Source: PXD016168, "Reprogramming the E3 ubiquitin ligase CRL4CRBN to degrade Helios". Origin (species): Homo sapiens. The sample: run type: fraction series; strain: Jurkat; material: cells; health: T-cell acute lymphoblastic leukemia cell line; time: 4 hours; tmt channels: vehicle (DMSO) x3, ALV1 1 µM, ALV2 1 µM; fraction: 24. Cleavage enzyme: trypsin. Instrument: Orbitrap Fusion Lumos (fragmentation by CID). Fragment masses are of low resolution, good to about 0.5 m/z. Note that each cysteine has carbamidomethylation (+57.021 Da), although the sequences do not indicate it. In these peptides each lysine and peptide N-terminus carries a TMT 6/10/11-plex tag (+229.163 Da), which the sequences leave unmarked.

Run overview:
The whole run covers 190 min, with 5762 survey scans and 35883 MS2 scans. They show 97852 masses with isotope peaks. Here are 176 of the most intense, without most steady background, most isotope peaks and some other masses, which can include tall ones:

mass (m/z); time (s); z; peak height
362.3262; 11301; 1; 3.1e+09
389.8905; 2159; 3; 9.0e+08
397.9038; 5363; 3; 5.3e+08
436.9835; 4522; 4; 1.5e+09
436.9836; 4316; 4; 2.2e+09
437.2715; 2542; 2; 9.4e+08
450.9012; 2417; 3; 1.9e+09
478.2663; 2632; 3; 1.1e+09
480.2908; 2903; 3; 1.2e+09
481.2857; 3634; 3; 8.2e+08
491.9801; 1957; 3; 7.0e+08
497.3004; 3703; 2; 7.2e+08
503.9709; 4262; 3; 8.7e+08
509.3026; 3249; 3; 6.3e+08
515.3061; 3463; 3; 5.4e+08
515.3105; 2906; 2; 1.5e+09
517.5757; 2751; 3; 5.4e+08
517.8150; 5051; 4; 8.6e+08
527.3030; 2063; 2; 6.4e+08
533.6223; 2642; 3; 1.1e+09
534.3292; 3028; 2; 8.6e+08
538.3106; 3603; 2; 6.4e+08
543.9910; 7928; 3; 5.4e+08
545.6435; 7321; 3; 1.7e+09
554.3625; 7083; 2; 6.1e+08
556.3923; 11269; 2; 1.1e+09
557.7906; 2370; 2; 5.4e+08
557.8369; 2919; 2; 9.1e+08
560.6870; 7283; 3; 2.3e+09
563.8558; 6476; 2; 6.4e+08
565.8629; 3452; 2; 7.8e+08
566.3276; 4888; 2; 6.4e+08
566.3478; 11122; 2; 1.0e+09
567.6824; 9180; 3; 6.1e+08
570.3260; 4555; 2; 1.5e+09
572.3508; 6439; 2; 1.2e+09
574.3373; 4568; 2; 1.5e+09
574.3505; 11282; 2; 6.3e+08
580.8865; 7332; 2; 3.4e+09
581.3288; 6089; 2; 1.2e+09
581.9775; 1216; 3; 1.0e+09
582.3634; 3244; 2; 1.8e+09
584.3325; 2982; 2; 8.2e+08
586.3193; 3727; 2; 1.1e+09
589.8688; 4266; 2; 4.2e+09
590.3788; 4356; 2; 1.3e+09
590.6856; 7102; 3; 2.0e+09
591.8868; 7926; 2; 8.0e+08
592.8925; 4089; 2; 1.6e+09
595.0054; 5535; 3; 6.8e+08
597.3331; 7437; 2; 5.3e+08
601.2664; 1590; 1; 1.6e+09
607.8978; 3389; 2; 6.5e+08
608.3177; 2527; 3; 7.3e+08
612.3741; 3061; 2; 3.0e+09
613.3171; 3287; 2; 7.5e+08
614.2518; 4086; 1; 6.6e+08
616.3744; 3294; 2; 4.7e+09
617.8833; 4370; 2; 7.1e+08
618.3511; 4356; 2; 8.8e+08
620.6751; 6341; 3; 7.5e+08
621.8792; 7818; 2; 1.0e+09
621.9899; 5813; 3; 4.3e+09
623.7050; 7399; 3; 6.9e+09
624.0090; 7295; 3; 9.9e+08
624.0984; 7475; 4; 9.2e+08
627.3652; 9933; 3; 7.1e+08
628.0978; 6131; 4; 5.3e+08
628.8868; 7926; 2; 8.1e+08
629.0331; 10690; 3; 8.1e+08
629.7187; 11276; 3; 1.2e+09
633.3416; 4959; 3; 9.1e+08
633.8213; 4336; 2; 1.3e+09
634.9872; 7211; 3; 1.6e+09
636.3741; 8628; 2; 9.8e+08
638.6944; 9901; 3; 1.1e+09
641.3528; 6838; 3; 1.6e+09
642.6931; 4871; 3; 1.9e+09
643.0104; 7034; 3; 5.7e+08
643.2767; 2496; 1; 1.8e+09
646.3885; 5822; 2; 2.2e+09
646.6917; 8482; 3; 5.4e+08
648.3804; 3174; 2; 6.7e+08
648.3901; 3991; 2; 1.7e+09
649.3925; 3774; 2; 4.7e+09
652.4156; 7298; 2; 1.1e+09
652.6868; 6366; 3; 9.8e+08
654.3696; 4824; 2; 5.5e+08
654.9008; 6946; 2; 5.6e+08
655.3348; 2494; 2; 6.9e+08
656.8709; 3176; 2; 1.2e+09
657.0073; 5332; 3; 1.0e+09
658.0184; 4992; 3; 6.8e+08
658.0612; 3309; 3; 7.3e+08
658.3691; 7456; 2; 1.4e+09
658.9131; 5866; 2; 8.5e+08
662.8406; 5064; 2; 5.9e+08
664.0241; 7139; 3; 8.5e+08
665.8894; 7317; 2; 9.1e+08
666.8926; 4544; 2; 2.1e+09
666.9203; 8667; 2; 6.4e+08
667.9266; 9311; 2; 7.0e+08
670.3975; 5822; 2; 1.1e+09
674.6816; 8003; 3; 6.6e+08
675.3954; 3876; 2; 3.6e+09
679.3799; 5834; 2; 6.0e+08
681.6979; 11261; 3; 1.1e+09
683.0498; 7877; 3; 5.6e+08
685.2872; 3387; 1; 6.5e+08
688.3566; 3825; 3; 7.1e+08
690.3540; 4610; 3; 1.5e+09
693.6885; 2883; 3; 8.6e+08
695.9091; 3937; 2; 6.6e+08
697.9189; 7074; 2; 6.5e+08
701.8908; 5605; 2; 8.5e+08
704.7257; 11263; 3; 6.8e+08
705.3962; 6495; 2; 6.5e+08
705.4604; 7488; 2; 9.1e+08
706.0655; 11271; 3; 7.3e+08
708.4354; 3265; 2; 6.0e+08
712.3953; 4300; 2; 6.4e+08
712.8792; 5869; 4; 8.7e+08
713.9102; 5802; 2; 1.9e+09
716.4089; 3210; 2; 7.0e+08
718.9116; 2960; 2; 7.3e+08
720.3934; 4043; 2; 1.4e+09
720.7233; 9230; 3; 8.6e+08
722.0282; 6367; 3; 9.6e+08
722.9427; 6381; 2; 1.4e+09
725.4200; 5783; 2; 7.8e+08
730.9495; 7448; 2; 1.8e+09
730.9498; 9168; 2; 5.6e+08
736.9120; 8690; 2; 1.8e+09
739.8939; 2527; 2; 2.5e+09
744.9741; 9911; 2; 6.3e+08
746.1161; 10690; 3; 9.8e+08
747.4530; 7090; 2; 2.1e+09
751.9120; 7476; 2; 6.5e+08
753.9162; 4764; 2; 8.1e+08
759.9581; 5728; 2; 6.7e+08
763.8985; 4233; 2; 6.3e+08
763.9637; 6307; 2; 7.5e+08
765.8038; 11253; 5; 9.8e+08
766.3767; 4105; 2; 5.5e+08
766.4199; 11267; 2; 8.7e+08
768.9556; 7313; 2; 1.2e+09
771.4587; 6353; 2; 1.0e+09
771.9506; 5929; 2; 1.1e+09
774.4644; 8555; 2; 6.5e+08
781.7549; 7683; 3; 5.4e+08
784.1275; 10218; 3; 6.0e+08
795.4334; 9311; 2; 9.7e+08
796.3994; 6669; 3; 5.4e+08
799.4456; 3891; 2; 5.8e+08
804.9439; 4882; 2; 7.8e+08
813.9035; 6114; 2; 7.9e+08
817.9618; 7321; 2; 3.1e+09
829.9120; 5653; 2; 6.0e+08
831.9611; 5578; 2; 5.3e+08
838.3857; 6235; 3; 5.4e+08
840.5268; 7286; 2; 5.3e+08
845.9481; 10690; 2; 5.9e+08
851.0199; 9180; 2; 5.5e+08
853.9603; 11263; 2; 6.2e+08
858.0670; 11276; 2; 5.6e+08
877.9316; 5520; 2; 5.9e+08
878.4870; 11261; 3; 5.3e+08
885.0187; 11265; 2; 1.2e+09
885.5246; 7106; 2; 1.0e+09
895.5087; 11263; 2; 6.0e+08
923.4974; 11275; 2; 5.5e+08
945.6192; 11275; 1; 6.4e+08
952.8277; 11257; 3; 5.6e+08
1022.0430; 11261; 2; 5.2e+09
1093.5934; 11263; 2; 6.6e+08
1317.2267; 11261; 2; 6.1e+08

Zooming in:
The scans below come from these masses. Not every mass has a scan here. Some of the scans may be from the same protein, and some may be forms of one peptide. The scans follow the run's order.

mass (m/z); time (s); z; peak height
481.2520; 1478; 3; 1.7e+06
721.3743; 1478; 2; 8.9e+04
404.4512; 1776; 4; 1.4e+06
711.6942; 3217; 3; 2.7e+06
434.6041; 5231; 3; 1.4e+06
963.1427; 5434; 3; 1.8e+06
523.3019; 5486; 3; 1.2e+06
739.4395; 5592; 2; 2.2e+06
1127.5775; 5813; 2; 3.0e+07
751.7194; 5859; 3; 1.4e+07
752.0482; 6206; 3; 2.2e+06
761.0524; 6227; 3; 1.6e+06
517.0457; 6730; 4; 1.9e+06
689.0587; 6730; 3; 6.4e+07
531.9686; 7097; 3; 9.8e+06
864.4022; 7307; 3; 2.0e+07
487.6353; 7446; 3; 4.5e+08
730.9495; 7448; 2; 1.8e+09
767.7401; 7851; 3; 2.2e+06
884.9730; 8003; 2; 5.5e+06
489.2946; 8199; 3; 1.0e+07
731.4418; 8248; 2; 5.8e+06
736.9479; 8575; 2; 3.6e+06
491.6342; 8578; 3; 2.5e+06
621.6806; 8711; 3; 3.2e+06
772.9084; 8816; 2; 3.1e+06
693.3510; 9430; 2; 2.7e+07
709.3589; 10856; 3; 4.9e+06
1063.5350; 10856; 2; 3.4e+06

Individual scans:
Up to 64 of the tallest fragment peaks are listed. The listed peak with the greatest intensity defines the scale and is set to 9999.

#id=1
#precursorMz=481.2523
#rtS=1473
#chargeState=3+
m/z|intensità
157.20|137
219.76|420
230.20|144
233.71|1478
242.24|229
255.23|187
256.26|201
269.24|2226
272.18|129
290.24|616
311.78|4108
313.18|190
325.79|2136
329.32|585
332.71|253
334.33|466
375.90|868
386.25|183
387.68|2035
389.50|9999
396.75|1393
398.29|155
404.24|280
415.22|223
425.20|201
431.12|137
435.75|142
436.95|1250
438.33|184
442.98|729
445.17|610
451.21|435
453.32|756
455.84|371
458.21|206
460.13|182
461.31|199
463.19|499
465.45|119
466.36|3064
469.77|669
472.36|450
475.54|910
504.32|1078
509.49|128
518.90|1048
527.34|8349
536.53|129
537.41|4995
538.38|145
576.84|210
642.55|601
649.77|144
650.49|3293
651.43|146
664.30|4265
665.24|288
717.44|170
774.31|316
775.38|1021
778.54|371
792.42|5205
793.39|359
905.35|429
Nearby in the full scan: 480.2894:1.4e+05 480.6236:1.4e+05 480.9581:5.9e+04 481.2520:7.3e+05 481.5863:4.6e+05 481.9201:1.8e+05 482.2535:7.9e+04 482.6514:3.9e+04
Proposed sequence: VHAIQCDVRD
Confidence: very strong, 99%
Protein: 2,4-dienoyl-CoA reductase [(3E)-enoyl-CoA-producing], mitochondrial (DECR1, Q16698)
Peak annotations: b2^2 (233.71), b3^2 (269.24), y2 (290.24), b4^2 (325.79), b1 (329.32), y5^2 (332.71), y6-H2O^2 (387.68), b5^2 or y3 (389.50), y6^2 (396.75), b9^3 (436.95), y7^2 (453.32), b2 (466.36), b6^2 (469.77), precursor-H2O^3 (475.54), y4 (504.32), b7^2 (527.34), b3 (537.41), b3 iso1 (538.38), b8^2 (576.84), b4 (650.49), b4 iso1 (651.43), y5 (664.30), y5 iso1 (665.24), y6-NH3 (775.38), b5 (778.54), y6 (792.42), y6 iso1 (793.39), y7 (905.35)

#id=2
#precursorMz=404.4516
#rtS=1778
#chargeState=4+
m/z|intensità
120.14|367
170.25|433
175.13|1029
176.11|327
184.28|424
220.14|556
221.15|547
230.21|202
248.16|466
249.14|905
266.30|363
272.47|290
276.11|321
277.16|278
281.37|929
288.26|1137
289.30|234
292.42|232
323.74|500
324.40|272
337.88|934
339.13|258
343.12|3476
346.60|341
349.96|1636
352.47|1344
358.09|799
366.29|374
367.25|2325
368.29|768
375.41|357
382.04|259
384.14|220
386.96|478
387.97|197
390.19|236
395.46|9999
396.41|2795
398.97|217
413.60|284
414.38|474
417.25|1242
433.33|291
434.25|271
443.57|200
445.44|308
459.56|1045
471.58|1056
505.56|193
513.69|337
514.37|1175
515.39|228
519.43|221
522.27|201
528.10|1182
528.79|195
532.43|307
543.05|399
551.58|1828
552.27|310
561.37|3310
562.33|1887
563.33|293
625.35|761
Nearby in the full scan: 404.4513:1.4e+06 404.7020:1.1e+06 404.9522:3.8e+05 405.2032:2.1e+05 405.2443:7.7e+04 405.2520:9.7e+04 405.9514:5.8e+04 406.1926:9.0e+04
Proposed sequence: HFCDQHCLLR
Confidence: very strong, 99%
Protein: Zinc finger MYM-type protein 2 (ZMYM2, Q9UBW7)
Peak annotations: immonium F (120.14), y1 (175.13), y4^2 (281.37), y2 (288.26), b3^2 (337.88), y5^2 (349.96), b6^3 (352.47), b1 (367.25), b1 iso1 (368.29), b4^2 (395.46), y9^3 (417.25), b5^2 (459.56), y7^2 (471.58), b2 (514.37), b2 iso1 (515.39), b6^2 (528.10), y8^2 (551.58), y4 (561.37)

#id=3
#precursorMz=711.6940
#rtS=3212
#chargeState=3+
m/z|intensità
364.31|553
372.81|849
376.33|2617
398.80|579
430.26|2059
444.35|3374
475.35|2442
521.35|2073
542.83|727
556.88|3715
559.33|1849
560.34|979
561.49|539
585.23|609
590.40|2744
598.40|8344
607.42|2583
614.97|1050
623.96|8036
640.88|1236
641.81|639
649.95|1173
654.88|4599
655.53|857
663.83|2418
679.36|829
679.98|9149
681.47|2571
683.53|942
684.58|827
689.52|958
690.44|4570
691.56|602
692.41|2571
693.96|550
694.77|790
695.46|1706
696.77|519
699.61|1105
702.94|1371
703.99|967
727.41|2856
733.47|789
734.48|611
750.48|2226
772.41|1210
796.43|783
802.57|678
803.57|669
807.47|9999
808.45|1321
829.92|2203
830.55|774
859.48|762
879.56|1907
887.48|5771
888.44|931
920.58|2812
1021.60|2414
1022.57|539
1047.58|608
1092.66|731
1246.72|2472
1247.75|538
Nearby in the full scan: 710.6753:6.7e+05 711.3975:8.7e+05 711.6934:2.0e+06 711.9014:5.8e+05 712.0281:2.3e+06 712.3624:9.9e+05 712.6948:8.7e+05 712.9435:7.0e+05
Proposed sequence: SLCHCPGATIGCDVK
Confidence: very strong, 99%
Protein: PHD finger protein 6 (PHF6, Q8IWS0)
Peak annotations: b4^2 (364.31), y1 (376.33), b2 (430.26), b5^2 (444.35), y2 (475.35), b7^2 (521.35), b8^2 (556.88), y3 or b3 (590.40), b9-H2O^2 (598.40), b9^2 (607.42), y10-H2O^2 (614.97), y10^2 (623.96), b10-H2O^2 (654.88), b10^2 (663.83), b11-H2O^2 (683.53), b11^2 (692.41), b4 (727.41), y4-NH3 (733.47), y4 (750.48), b12^2 or y12^2 (772.41), y5 (807.47), y5 iso1 (808.45), b13^2 (829.92), a5 (859.48), b14^2 (879.56), b5 (887.48), b5 iso1 (888.44), y6 (920.58), y7 (1021.60), y7 iso1 (1022.57), y8 (1092.66), y10 (1246.72), y10 iso1 (1247.75)

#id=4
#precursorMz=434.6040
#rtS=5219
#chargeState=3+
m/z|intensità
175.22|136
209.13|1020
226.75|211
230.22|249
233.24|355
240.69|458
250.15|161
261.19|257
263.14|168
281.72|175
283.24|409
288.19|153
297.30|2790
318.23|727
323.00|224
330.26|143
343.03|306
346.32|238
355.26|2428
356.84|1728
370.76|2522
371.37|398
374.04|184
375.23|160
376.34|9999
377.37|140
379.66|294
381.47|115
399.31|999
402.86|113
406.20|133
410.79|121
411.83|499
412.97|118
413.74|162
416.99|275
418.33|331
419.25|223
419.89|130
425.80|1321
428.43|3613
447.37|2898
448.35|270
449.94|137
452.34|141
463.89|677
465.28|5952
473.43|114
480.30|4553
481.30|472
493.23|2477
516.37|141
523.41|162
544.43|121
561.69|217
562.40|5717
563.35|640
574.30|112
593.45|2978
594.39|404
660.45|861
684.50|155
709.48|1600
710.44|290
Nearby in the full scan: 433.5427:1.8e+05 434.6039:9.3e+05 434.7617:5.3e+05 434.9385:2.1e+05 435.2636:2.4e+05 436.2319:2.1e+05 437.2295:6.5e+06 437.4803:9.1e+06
Proposed sequence: LHIFN[Deamidated]AK
Confidence: very strong, 99%
Protein: PHD finger protein 6 (PHF6, Q8IWS0)
Peak annotations: b2^2 (240.69), b3^2 (297.30), y4^2 (355.26), b4^2 (370.76), y1 (376.34), y1 iso1 (377.37), y5^2 (411.83), b5^2 (428.43), y2 (447.37), y2 iso1 (448.35), b6^2 (463.89), y6^2 or b2 (480.30), y3 (562.40), y3 iso1 (563.35), b3 (593.45), b3 iso1 (594.39), y4 (709.48), y4 iso1 (710.44)

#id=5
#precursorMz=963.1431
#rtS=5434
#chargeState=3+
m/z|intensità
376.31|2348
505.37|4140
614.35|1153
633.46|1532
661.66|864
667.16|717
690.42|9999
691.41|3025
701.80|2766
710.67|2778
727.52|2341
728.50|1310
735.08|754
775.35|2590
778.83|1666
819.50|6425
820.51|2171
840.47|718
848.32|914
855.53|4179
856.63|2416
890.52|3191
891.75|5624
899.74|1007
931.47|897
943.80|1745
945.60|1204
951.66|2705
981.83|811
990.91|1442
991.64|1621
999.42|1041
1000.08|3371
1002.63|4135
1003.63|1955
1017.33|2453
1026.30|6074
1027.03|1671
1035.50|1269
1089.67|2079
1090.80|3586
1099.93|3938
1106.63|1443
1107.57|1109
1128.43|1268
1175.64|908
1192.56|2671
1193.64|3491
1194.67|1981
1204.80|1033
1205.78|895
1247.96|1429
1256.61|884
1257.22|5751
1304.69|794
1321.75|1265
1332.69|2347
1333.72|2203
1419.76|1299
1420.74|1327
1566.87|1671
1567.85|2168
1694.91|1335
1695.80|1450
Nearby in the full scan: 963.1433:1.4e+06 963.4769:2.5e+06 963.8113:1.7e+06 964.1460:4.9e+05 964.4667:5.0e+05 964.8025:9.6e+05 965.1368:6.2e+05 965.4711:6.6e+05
Proposed sequence: QQQLQFSDQSFQSDTAEGQEK
Confidence: very strong, 99%
Protein: Zinc finger protein 337 (ZNF337, Q9Y3M9)
Peak annotations: y1 (376.31), y2 (505.37), b3 (614.35), y3 (633.46), y10^2 (661.66), b9^2 (667.16), y4 (690.42), y4 iso1 (691.41), b10^2 (710.67), b4 (727.52), b4 iso1 (728.50), y11^2 (735.08), y12^2 (778.83), y5 (819.50), y5 iso1 (820.51), b12^2 (848.32), b5 (855.53), b5 iso1 (856.63), y6 (890.52), b13^2 (891.75), y15^2 (943.80), y7 (991.64), b15^2 (999.42), b6 (1002.63), b6 iso1 (1003.63), y16^2 (1017.33), b16-H2O^2 (1026.30), b7 (1089.67), b17-H2O^2 (1090.80), b17^2 (1099.93), y8 (1106.63), y8 iso1 (1107.57), y9-H2O (1175.64), y9 (1193.64), y9 iso1 (1194.67), b8 (1204.80), b8 iso1 (1205.78), b20^2 or y20-H2O^2 (1256.61), y10 (1321.75), b9 (1332.69), b9 iso1 (1333.72), b10 (1419.76), b10 iso1 (1420.74), b11 (1566.87), b12 (1694.91), b12 iso1 (1695.80)

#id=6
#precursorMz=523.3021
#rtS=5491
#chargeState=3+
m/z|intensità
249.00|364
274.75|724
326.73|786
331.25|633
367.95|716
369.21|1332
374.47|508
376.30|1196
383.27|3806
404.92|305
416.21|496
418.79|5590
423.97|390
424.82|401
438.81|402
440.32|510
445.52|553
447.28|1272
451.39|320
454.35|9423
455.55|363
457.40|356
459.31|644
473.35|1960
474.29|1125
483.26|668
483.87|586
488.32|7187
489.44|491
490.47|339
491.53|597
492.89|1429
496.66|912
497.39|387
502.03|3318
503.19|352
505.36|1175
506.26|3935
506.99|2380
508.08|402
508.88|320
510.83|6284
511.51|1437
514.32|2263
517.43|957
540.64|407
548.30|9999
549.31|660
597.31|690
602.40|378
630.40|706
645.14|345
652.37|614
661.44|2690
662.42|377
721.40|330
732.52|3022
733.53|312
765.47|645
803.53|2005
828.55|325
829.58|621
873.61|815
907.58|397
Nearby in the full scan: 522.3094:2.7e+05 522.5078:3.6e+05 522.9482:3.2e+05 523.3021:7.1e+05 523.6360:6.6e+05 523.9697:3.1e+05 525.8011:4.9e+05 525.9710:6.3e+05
Proposed sequence: HGNGGLAALPYLR
Confidence: very strong, 99%
Protein: EP300-interacting inhibitor of differentiation 2 (EID2, Q8N6I1)
Peak annotations: b6^2 (383.27), b7^2 (418.79), y3 (451.39), b8^2 (454.35), b9-H2O^2 (502.03), b9^2 (510.83), precursor-H2O^3 (517.43), y4 (548.30), y4 iso1 (549.31), b5 (652.37), y5 (661.44), y5 iso1 (662.42), y6 (732.52), y6 iso1 (733.53), b6 (765.47), y7 (803.53), b8 (907.58)

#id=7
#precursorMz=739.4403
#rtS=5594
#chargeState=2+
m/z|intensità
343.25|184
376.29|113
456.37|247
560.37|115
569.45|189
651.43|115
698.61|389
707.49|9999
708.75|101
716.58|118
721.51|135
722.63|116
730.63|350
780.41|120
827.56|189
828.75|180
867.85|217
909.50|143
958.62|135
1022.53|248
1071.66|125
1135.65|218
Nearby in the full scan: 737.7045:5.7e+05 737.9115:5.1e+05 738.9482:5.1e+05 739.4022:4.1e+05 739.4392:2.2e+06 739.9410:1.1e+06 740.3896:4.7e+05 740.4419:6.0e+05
Proposed sequence: LILEQ[Deamidated]M[Oxidation]QK
Confidence: strong, 90%
Protein: Stress-induced-phosphoprotein 1 (STIP1, P31948)
Peak annotations: b1 (343.25), y1 (376.29), b2 (456.37), b3 (569.45), y3 (651.43), b4 (698.61), precursor-H2O^2 (730.63), b5 (827.56), y6 (1022.53), y7 (1135.65)

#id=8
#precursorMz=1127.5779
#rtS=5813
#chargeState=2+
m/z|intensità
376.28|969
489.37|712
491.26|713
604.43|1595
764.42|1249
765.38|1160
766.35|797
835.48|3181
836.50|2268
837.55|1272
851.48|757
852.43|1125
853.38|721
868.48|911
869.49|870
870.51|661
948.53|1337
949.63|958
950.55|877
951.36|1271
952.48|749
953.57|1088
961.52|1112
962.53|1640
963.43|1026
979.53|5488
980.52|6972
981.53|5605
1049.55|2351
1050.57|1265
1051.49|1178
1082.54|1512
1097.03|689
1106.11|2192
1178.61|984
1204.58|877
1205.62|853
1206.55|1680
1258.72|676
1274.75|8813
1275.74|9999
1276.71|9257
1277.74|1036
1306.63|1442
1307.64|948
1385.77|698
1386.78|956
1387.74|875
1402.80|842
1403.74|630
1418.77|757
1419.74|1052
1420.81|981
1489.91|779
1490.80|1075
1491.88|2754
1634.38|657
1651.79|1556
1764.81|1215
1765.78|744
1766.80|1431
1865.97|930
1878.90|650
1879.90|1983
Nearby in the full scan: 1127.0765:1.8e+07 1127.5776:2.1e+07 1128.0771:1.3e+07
Proposed sequence: CTLCSQPGATIGCEIK selected as M+1
Confidence: strong, 90%
Other possibilities: CTLCSQ[Deamidated]PGATIGCEIK, very weak, 5%
A deamidated peptide is hard to tell from a heavier isotope of the unmodified one.
Protein: PHD finger protein 6 (PHF6, Q8IWS0)
Peak annotations under the best match: y1 (376.28), y2 (489.37), b2 (491.26), b3 (604.43), b4 (764.42), y5 (835.48), b5 (851.48), y6 (948.53), y6 iso1 (949.63), b6-H2O (961.52), b6-NH3 (962.53), b6-NH3 iso1 (963.43), b6 (979.53), y7 (1049.55), y7 iso1 (1050.57), b9 (1204.58), y10 (1274.75), y11-NH3 (1385.77), y11 (1402.80), y11 iso1 (1403.74), b11 (1418.77), y12 (1489.91), b14 (1764.81), b14 iso1 (1765.78)

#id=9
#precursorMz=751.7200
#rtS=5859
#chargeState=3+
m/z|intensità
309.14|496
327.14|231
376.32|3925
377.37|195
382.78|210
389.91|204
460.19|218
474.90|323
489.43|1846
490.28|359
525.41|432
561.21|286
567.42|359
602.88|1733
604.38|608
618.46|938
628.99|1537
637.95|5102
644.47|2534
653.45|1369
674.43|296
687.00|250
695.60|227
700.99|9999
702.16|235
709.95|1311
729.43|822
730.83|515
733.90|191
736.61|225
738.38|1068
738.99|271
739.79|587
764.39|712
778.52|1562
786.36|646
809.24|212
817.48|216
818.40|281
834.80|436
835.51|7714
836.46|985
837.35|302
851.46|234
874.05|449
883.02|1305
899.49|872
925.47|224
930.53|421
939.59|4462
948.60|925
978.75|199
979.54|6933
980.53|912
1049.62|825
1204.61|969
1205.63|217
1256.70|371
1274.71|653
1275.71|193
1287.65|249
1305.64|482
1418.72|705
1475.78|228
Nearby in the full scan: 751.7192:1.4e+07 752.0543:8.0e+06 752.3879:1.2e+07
Proposed sequence: CTLCSQPGATIGCEIK
Confidence: very strong, 99%
Protein: PHD finger protein 6 (PHF6, Q8IWS0)
Peak annotations: y1 (376.32), y1 iso1 (377.37), y4^2 (389.91), y6^2 (474.90), y2 (489.43), y2 iso1 (490.28), y7^2 (525.41), b8^2 (567.42), b9^2 (602.88), b3 (604.38), y3 (618.46), y10-H2O^2 (628.99), y10^2 (637.95), b10-H2O^2 (644.47), b10^2 (653.45), b11-H2O^2 (700.99), b11^2 (709.95), b12-H2O^2 (729.43), b12^2 (738.38), b4 (764.39), y4 (778.52), y5-H2O (817.48), y5 (835.51), y5 iso1 (836.46), b5 (851.46), b14^2 (883.02), b15^2 (939.59), y6 (948.60), b6 (979.54), b6 iso1 (980.53), y7 (1049.62), b9 (1204.61), b9 iso1 (1205.63), y10-H2O (1256.70), y10 (1274.71), y10 iso1 (1275.71), b10-H2O (1287.65), b10 (1305.64), b11 (1418.72), b12 (1475.78)

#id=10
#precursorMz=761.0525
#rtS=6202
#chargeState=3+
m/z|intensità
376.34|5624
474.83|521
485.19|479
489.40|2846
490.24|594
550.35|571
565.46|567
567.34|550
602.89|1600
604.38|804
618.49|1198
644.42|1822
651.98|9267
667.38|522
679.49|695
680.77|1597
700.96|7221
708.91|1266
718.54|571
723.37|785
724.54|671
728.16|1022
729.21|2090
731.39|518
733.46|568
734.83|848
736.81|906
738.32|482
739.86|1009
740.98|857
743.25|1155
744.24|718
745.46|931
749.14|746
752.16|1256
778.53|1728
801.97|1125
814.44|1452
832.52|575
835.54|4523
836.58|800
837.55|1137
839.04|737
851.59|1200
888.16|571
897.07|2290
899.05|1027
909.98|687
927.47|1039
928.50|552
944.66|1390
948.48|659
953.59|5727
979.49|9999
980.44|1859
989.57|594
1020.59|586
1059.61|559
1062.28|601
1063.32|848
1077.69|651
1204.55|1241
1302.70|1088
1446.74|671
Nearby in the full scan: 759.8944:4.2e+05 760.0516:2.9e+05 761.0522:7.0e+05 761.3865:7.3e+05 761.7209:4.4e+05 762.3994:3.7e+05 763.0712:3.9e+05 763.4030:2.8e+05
Relative to scan 9, this peptide measures about 28.00 Da heavier. Shared peaks include that scan's b9^2, y1, y2, y3, y4, y5, y6 and y6^2. Shifted by that mass, divided by the ion's charge: that scan's b10^2 to 667.38, b11 to 1446.74, b14^2 to 897.07, b15^2 to 953.59, y7 to 1077.69.
Proposed sequence: CTLCSQPGAT[Formyl]IGCEIK
Confidence: strong, 90%
Protein: PHD finger protein 6 (PHF6, Q8IWS0)
Peak annotations: y1 (376.34), y6^2 (474.83), y2 (489.40), y2 iso1 (490.24), b8^2 (567.34), b9^2 (602.89), b3 (604.38), y3 (618.49), y10^2 (651.98), b10^2 (667.38), y4 (778.53), b13^2 (832.52), y5 (835.54), y5 iso1 (836.58), b5 (851.59), b14^2 (897.07), b15-H2O^2 (944.66), y6 (948.48), b15^2 (953.59), b6 (979.49), b6 iso1 (980.44), y7 (1077.69), b9 (1204.55), y10 (1302.70), b11 (1446.74)

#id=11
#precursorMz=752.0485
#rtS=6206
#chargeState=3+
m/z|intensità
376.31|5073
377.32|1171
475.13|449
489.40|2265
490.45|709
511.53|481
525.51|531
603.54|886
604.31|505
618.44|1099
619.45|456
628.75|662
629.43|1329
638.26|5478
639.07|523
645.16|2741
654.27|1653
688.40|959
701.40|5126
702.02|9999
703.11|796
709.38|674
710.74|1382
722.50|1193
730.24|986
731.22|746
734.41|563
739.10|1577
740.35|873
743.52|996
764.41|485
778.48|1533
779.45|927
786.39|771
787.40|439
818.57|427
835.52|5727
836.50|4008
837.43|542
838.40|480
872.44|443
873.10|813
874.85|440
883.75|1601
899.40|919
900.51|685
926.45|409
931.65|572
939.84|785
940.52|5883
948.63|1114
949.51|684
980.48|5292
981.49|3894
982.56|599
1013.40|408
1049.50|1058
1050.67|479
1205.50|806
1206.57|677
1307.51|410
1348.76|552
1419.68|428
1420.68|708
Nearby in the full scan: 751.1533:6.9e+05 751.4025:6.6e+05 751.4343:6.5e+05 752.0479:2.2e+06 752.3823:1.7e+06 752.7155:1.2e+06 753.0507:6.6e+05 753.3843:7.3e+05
Against scan 9, the neutral mass is about 0.99 Da heavier. Recurring here: that scan's y1, y2, y3, y4, y5, y6, y7^2 and y10^2.
Proposed sequence: CTLCSQ[Deamidated]PGATIGCEIK
Confidence: strong, 95%
Protein: PHD finger protein 6 (PHF6, Q8IWS0)
Peak annotations: y1 (376.31), y1 iso1 (377.32), y2 (489.40), y2 iso1 (490.45), y7^2 (525.51), b9^2 (603.54), y3 (618.44), y3 iso1 (619.45), y10^2 (638.26), b10^2 (654.27), b11-H2O^2 (701.40), b11^2 (710.74), b12^2 (739.10), b4 (764.41), y4 (778.48), y4 iso1 (779.45), y5 (835.52), b14^2 (883.75), y6 (948.63), y6 iso1 (949.51), b6 (980.48), b6 iso1 (981.49), a7 or y7 (1049.50), b9 (1205.50), b9 iso1 (1206.57), b11 (1419.68)

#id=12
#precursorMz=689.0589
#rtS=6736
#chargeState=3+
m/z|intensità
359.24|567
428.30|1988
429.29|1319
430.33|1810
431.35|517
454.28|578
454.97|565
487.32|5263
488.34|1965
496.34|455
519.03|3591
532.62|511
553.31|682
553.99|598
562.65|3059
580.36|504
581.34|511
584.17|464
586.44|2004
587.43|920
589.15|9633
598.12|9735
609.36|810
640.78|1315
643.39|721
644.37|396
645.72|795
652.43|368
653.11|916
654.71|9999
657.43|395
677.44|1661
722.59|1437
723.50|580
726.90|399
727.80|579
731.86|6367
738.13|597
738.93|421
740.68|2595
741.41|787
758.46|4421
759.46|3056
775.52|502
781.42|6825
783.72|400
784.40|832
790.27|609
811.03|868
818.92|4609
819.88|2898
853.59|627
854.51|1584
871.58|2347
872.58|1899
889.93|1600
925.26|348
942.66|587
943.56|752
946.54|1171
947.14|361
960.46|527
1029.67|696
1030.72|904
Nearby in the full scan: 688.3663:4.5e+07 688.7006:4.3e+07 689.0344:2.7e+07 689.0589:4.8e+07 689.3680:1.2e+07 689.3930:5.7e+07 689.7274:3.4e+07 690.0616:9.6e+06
Proposed sequence: EHIIGQESAIATVGAAIR
Confidence: very strong, 99%
Protein: Isoform 2 of Mitochondrial disaggregase (CLPB, Q9H078-2) (or a close relative)
Peak annotations: y4 (430.33), y4 iso1 (431.35), b6^2 (454.28), y5 (487.32), y5 iso1 (488.34), b2 (496.34), b7^2 (519.03), b8^2 (562.65), a3 (581.34), y6 (586.44), y6 iso1 (587.43), b9^2 (598.12), b3 (609.36), b10^2 (654.71), b4 (722.59), b4 iso1 (723.50), b12^2 (740.68), y8 (758.46), b14^2 (818.92), y9-H2O (853.59), y9 (871.58), b16^2 (889.93), y10 (942.66), y11 (1029.67)

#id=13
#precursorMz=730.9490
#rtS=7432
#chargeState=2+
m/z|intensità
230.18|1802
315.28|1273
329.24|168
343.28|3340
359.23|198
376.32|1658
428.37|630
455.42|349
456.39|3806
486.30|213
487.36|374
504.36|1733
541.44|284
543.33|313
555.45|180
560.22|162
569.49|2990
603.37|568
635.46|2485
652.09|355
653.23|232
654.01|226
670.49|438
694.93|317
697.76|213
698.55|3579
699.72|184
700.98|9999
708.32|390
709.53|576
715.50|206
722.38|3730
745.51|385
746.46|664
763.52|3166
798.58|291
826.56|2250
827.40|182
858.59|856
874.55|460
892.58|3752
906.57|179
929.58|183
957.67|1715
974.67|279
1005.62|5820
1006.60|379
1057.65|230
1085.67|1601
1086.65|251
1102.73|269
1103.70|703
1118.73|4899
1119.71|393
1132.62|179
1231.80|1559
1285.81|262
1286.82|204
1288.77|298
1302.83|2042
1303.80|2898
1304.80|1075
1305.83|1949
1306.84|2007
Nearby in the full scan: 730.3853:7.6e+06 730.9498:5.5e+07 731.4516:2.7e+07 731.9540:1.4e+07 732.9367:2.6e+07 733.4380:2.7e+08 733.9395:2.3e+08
Against scan 7, the neutral mass is about 16.98 Da lighter. Shared peaks include scan 7's b1, b2, b3, b4 and y1. Moved by the same mass: that scan's y6 to 1005.62, y7 to 1118.73.
Proposed sequence: LILEQMQK
Confidence: very strong, 99%
Protein: Stress-induced-phosphoprotein 1 (STIP1, P31948)
Peak annotations: a1 (315.28), b1 (343.28), y1 (376.32), a2 (428.37), b2 (456.39), y2-H2O (486.30), y2-NH3 (487.36), y2 (504.36), a3 (541.44), b3 (569.49), y3 (635.46), a4 (670.49), b4 (698.55), b4 iso1 (699.72), precursor-H2O^2 (722.38), y4-H2O (745.51), y4-NH3 (746.46), y4 (763.52), a5 (798.58), b5 (826.56), b5 iso1 (827.40), y5-H2O (874.55), y5 (892.58), b6 (957.67), y6 (1005.62), y6 iso1 (1006.60), a7 (1057.65), b7 (1085.67), b7 iso1 (1086.65), y7 (1118.73), y7 iso1 (1119.71)

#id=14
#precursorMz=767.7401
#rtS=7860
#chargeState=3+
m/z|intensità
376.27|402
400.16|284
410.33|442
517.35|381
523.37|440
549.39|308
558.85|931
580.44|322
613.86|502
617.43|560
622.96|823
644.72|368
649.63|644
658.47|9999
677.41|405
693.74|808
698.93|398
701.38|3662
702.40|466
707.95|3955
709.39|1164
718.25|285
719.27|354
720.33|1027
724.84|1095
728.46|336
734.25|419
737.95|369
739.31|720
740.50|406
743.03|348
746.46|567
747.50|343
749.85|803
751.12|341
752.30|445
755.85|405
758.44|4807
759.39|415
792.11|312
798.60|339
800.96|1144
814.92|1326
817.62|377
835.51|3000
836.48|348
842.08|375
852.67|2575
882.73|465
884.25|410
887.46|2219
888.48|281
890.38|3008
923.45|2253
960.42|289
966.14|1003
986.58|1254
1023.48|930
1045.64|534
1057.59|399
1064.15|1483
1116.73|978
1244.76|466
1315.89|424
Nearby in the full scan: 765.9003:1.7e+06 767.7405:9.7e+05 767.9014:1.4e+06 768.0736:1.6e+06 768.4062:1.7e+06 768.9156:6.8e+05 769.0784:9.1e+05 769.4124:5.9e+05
Proposed sequence: TAFQGTPLAQAVEGPSENVR
Confidence: very strong, 99%
Protein: Cytochrome b-c1 complex subunit 1, mitochondrial (UQCRC1, P31930)
Peak annotations: y4 (517.35), b3 (549.39), b9^2 (558.85), b10-H2O^2 (613.86), b10^2 (622.96), b11^2 (658.47), b4 (677.41), b12-H2O^2 (698.93), y6 (701.38), y6 iso1 (702.40), b12^2 (707.95), y14-H2O^2 (724.84), y7 (758.44), y7 iso1 (759.39), b14^2 (800.96), b6 (835.51), b6 iso1 (836.48), y8 (887.46), y8 iso1 (888.48), y9 (986.58), b8 (1045.64), y10 (1057.59), b19^2 (1064.15), b9 (1116.73), b10 (1244.76), b11 (1315.89)

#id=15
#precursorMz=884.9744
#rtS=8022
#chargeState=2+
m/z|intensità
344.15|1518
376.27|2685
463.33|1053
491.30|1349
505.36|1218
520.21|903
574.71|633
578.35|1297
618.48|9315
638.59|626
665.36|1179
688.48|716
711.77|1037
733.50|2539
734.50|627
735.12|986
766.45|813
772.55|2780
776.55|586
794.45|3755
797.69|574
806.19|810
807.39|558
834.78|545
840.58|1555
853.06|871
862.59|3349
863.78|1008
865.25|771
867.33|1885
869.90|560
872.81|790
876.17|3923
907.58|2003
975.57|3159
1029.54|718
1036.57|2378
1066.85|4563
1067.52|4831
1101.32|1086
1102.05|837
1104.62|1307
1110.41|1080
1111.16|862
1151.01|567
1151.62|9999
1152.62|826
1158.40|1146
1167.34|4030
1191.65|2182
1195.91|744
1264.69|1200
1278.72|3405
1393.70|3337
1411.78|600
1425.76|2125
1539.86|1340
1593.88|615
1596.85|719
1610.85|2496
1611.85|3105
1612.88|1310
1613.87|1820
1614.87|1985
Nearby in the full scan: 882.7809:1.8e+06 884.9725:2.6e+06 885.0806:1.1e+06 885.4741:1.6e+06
Proposed sequence: NFSSEIEDLEK
Confidence: very strong, 99%
Protein: Mesoderm induction early response protein 3 (MIER3, Q7Z3K6)
Peak annotations: b1 (344.15), y1 (376.27), a2 (463.33), b2 (491.30), y2 (505.36), b3 (578.35), y3 (618.48), b4 (665.36), y4 (733.50), y4 iso1 (734.50), a5 (766.45), b5-H2O (776.55), b5 (794.45), y5 (862.59), y5 iso1 (863.78), precursor-H2O^2 (876.17), b6 (907.58), y6 (975.57), b7 (1036.57), y7 (1104.62), b8 (1151.62), b8 iso1 (1152.62), y8 (1191.65), b9 (1264.69), y9 (1278.72), b10 (1393.70), y10 (1425.76)

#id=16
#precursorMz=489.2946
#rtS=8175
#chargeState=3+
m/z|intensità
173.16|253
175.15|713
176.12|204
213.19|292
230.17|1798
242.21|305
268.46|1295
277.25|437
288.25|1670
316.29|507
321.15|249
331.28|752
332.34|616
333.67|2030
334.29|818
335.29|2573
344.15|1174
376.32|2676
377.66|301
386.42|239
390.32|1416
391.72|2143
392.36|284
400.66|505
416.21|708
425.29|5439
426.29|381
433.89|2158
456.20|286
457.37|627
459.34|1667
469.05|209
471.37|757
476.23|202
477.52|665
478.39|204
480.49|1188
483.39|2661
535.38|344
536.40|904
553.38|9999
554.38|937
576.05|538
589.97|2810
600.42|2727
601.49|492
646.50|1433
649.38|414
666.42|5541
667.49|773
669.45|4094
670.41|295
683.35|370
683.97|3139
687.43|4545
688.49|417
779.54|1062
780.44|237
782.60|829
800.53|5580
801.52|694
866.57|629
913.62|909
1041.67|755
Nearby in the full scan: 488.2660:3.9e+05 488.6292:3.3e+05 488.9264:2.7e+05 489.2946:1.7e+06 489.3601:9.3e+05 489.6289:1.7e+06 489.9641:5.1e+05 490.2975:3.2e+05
Proposed sequence: EGALSLLQHLR
Confidence: very strong, 99%
Protein: Ethanolamine kinase 1 (ETNK1, Q9HBU6)
Peak annotations: y1 (175.15), y3^2 (213.19), y4^2 (277.25), y2 (288.25), a1 (331.28), y5^2 (333.67), b5-H2O^2 (335.29), b5^2 (344.15), y6^2 (390.32), b6-H2O^2 (391.72), b2 (416.21), y3 (425.29), y3 iso1 (426.29), y7^2 (433.89), b7^2 (457.37), a3 (459.34), precursor-H2O^3 (483.39), y4-H2O (535.38), y4-NH3 (536.40), y4 (553.38), b9^2 (589.97), b4 (600.42), b4 iso1 (601.49), b10^2 (646.50), y5-NH3 (649.38), y5 (666.42), y5 iso1 (667.49), b5-H2O (669.45), b5-H2O iso1 (670.41), b5 (687.43), b5 iso1 (688.49), y6 (779.54), y6 iso1 (780.44), b6-H2O (782.60), b6 (800.53), b6 iso1 (801.52), y7 (866.57), b7 (913.62), b8 (1041.67)

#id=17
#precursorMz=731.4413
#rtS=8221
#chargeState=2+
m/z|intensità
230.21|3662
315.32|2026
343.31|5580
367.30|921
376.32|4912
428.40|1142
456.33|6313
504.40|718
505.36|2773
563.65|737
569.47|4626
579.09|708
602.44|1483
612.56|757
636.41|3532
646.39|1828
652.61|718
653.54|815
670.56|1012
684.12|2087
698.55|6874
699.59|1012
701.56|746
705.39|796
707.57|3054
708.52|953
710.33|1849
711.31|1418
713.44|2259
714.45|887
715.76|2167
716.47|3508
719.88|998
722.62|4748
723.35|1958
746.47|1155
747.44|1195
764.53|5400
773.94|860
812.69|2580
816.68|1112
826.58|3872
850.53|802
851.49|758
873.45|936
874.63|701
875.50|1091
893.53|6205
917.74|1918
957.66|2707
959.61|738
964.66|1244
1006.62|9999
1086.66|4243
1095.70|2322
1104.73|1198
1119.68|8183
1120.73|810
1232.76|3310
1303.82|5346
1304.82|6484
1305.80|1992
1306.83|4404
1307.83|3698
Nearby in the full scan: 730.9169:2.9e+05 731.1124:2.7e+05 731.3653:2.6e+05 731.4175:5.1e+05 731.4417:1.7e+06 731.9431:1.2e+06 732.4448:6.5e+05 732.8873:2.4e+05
Relative to scan 13, the neutral mass is about 0.98 Da heavier. Recurring here: scan 13's b1, b2, b3, b4, b5, b6 and y1.
Proposed sequence: LILEQMQ[Deamidated]K
Confidence: very strong, 99%
Protein: Stress-induced-phosphoprotein 1 (STIP1, P31948)
Peak annotations: a1 (315.32), b1 (343.31), y1 (376.32), a2 (428.40), b2 (456.33), y2 (505.36), b3 (569.47), y3 (636.41), a4 (670.56), b4 (698.55), b4 iso1 (699.59), precursor-H2O^2 (722.62), y4-H2O (746.47), y4-NH3 (747.44), y4 (764.53), b5 (826.58), y5-H2O (875.50), y5 (893.53), b6 (957.66), y6 (1006.62), b7 (1086.66), y7 (1119.68), y7 iso1 (1120.73)

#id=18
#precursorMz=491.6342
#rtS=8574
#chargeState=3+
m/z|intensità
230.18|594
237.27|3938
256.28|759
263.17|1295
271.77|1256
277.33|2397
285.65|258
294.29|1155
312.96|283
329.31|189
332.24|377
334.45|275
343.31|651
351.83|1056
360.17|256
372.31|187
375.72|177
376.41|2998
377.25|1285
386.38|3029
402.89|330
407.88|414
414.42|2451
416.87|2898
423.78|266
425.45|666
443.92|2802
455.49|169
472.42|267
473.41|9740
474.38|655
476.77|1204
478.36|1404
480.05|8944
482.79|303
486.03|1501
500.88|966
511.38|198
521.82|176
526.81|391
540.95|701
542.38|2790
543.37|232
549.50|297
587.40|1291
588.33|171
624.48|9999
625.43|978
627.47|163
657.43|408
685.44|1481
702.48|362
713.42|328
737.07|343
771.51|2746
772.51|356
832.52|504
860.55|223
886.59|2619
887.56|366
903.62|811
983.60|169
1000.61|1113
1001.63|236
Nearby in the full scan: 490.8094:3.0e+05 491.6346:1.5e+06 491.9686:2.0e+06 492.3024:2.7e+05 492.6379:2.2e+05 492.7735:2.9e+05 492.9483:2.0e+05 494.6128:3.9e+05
Proposed sequence: LAPLFDNPK
Confidence: very strong, 99%
Protein: Integrator complex subunit 3 (INTS3, Q68E01)
Peak annotations: y2^2 (237.27), y3^2 (294.29), b4^2 (312.96), b1 (343.31), y4^2 (351.83), y1 (376.41), a2 or b5^2 (386.38), b2 (414.42), y5^2 (425.45), b6^2 (443.92), y2 (473.41), y2 iso1 (474.38), precursor-H2O^3 (486.03), b7^2 (500.88), b3 (511.38), b8^2 (549.50), y3 (587.40), y3 iso1 (588.33), b4 (624.48), b4 iso1 (625.43), y4-NH3 (685.44), y4 (702.48), b5 (771.51), b5 iso1 (772.51), y5-NH3 (832.52), b6 (886.59), b6 iso1 (887.56), b7 (1000.61), b7 iso1 (1001.63)

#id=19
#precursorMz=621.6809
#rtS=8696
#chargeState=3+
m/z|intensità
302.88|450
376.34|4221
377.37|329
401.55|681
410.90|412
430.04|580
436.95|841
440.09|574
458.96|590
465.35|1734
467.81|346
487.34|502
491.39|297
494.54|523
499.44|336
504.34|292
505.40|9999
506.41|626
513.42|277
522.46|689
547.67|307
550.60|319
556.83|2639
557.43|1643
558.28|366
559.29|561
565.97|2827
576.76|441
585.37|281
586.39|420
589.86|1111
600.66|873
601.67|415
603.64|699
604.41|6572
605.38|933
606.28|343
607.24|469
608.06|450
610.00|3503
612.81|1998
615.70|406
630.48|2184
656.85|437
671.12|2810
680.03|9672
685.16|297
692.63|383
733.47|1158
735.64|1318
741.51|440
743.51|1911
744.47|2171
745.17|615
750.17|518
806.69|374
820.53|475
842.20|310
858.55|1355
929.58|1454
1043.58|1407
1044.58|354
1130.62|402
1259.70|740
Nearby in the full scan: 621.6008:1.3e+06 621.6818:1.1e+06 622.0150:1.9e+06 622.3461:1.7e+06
Proposed sequence: ITLWDANSEVEK
Confidence: very strong, 99%
Protein: WD repeat-containing protein 53 (WDR53, Q7Z5U6)
Peak annotations: y3^2 (302.88), y1 (376.34), y1 iso1 (377.37), y5^2 (410.90), b6^2 (465.35), y6^2 (467.81), y2-H2O (487.34), y2 (505.40), y2 iso1 (506.41), b7-H2O^2 (513.42), b7^2 (522.46), b8-H2O^2 (556.83), b3 (557.43), b3 iso1 (558.28), b8^2 (565.97), y3-H2O (586.39), y3 (604.41), y3 iso1 (605.38), b9^2 (630.48), b10-H2O^2 (671.12), b10^2 (680.03), y4 (733.47), b11-H2O^2 (735.64), b4 (743.51), b11^2 (744.47), y5 (820.53), b5 (858.55), b6 (929.58), b7 (1043.58), b7 iso1 (1044.58), b8 (1130.62), b9 (1259.70)

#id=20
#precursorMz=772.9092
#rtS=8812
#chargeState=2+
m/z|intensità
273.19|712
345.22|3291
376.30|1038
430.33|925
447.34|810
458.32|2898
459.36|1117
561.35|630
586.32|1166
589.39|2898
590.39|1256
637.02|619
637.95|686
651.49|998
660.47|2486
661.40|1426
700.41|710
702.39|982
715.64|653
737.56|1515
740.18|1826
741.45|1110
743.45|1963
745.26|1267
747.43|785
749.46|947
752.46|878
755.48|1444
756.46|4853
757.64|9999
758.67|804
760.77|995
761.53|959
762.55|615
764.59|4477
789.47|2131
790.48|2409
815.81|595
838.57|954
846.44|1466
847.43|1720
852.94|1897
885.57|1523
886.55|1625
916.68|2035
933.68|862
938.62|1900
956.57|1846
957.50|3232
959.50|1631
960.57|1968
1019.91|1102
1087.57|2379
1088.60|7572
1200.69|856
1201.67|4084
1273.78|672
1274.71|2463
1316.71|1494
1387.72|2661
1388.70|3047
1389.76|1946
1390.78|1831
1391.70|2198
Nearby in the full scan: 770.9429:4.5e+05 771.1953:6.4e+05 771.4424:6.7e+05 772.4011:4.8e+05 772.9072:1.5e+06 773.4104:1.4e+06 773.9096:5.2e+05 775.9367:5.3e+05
Proposed sequence: DLMAEGIQWPR
Confidence: very strong, 99%
Protein: GDP-D-glucose phosphorylase 1 (GDPGP1, Q6ZNW5)
Peak annotations: b1 (345.22), a2 (430.33), y3 or b2 (458.32), a3 (561.35), y4 (586.32), b3 (589.39), b3 iso1 (590.39), b4 (660.47), y6 (756.46), b5 (789.47), b6 (846.44), y7 (885.57), y8 (956.57), b7 (959.50), y9 or b8 (1087.57), y10 (1200.69), b9 (1273.78)

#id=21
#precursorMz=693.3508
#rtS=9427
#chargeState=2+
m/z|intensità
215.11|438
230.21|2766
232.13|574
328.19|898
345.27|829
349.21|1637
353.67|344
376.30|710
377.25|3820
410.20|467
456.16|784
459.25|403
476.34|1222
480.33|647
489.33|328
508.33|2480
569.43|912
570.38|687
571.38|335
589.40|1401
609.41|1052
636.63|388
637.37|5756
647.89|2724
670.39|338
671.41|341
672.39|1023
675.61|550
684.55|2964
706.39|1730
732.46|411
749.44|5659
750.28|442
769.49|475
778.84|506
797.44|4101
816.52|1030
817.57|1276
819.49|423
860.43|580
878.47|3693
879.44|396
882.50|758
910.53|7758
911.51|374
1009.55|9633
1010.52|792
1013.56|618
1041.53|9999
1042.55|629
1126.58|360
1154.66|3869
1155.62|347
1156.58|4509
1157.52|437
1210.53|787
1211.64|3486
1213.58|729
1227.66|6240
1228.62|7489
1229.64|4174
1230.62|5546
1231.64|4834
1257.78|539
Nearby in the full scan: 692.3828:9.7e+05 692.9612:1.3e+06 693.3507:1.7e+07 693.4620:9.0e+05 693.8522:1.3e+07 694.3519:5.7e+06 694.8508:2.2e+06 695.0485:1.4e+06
Proposed sequence: FMECLMIGR
Confidence: very strong, 99%
Protein: Integrator complex subunit 3 (INTS3, Q68E01)
Peak annotations: y2-NH3 (215.11), y2 (232.13), y3-NH3 (328.19), y3 (345.27), a1 (349.21), b1 (377.25), y4-NH3 (459.25), y4 (476.34), a2 (480.33), b2 (508.33), y5 (589.40), a3 (609.41), b3 (637.37), precursor-H2O^2 (684.55), y6-NH3 (732.46), y6 (749.44), y6 iso1 (750.28), a4 (769.49), b4 (797.44), y7-H2O (860.43), y7 (878.47), y7 iso1 (879.44), a5 (882.50), b5 (910.53), b5 iso1 (911.51), y8 (1009.55), y8 iso1 (1010.52), a6 (1013.56), b6 (1041.53), b6 iso1 (1042.55), a7 (1126.58), b7 (1154.66), b7 iso1 (1155.62), b8 (1211.64)

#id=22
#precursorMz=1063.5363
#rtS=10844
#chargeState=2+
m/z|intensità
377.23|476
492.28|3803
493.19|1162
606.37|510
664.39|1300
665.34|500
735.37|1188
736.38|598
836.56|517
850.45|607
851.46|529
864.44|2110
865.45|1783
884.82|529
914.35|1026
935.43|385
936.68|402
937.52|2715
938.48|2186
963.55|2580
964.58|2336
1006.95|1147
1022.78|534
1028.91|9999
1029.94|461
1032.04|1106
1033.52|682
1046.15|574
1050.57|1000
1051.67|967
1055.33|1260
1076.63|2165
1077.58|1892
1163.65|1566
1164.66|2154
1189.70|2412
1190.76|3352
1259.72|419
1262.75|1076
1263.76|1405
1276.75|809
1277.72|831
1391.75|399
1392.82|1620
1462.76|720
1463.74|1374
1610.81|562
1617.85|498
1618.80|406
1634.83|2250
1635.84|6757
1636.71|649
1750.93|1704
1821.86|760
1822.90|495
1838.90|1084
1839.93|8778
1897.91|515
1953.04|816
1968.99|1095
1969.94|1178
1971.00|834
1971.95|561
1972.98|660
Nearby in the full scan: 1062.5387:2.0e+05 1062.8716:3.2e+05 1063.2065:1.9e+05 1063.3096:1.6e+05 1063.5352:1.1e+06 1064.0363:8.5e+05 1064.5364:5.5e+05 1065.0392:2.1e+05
Proposed sequence: FDGGEEVLISGEFNDLR
Confidence: very strong, 99%
Protein: 2,4-dienoyl-CoA reductase [(3E)-enoyl-CoA-producing], mitochondrial (DECR1, Q16698)
Peak annotations: b1 (377.23), b2 (492.28), b2 iso1 (493.19), b4 (606.37), y5 (664.39), y5 iso1 (665.34), b5 (735.37), b5 iso1 (736.38), a6 (836.56), y7 (850.45), b6 (864.44), a7 (935.43), y8 (937.52), b7 (963.55), y9-NH3 (1033.52), y9 (1050.57), precursor-NH3^2 (1055.33), b8 (1076.63), y10 (1163.65), b9 (1189.70), b10-NH3 (1259.72), y11 (1262.75), b10 (1276.75), y12 (1391.75), b12 (1462.76), y15-NH3 (1617.85), y15-NH3 iso1 (1618.80), y15 (1634.83), b15-NH3 (1821.86), b15-NH3 iso1 (1822.90), b15 (1838.90)

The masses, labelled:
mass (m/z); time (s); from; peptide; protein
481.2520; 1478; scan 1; VHAIQCDVRD; DECR1
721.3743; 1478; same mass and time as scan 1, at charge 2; VHAIQCDVRD; DECR1
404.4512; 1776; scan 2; HFCDQHCLLR; ZMYM2
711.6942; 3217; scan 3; SLCHCPGATIGCDVK; PHF6
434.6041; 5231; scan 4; LHIFN[Deamidated]AK; PHF6
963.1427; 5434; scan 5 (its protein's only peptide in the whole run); QQQLQFSDQSFQSDTAEGQEK; ZNF337 (rests on one peptide)
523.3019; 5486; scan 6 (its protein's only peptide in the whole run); HGNGGLAALPYLR; EID2 (rests on one peptide)
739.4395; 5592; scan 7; LILEQ[Deamidated]M[Oxidation]QK; STIP1
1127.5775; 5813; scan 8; CTLCSQPGATIGCEIK selected as M+1; PHF6
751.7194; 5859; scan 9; CTLCSQPGATIGCEIK; PHF6
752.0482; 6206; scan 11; CTLCSQ[Deamidated]PGATIGCEIK; PHF6
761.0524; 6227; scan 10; CTLCSQPGAT[Formyl]IGCEIK; PHF6
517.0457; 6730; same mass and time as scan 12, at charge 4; EHIIGQESAIATVGAAIR; CLPB (or a close relative)
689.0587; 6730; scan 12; EHIIGQESAIATVGAAIR; CLPB (or a close relative)
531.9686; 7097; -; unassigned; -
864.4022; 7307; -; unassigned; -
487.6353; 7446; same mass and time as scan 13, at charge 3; LILEQMQK; STIP1
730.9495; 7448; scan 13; LILEQMQK; STIP1
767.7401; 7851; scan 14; TAFQGTPLAQAVEGPSENVR; UQCRC1
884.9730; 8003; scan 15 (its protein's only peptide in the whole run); NFSSEIEDLEK; MIER3 (rests on one peptide)
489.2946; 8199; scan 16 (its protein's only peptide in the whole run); EGALSLLQHLR; ETNK1 (rests on one peptide)
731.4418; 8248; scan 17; LILEQMQ[Deamidated]K; STIP1
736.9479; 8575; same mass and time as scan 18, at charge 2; LAPLFDNPK; INTS3
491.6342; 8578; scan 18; LAPLFDNPK; INTS3
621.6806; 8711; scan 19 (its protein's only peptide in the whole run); ITLWDANSEVEK; WDR53 (rests on one peptide)
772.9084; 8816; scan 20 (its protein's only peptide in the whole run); DLMAEGIQWPR; GDPGP1 (rests on one peptide)
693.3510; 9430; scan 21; FMECLMIGR; INTS3
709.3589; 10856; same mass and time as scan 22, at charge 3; FDGGEEVLISGEFNDLR; DECR1
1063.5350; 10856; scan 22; FDGGEEVLISGEFNDLR; DECR1

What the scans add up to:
- Scans 1 and 22: 2 peptides of 2,4-dienoyl-CoA reductase [(3E)-enoyl-CoA-producing], mitochondrial (DECR1, Q16698). These scans cover residues 111-120 and 299-315 of its 335 residues.
- Scans 3, 4, 8, 9, 10 and 11: 3 peptides of PHD finger protein 6 (PHF6, Q8IWS0). These scans cover residues 83-97, 228-234 and 280-295 of its 365 residues.
- Scans 18 and 21: 2 peptides of Integrator complex subunit 3 (INTS3, Q68E01). These scans cover residues 245-253 and 473-481 of its 1043 residues.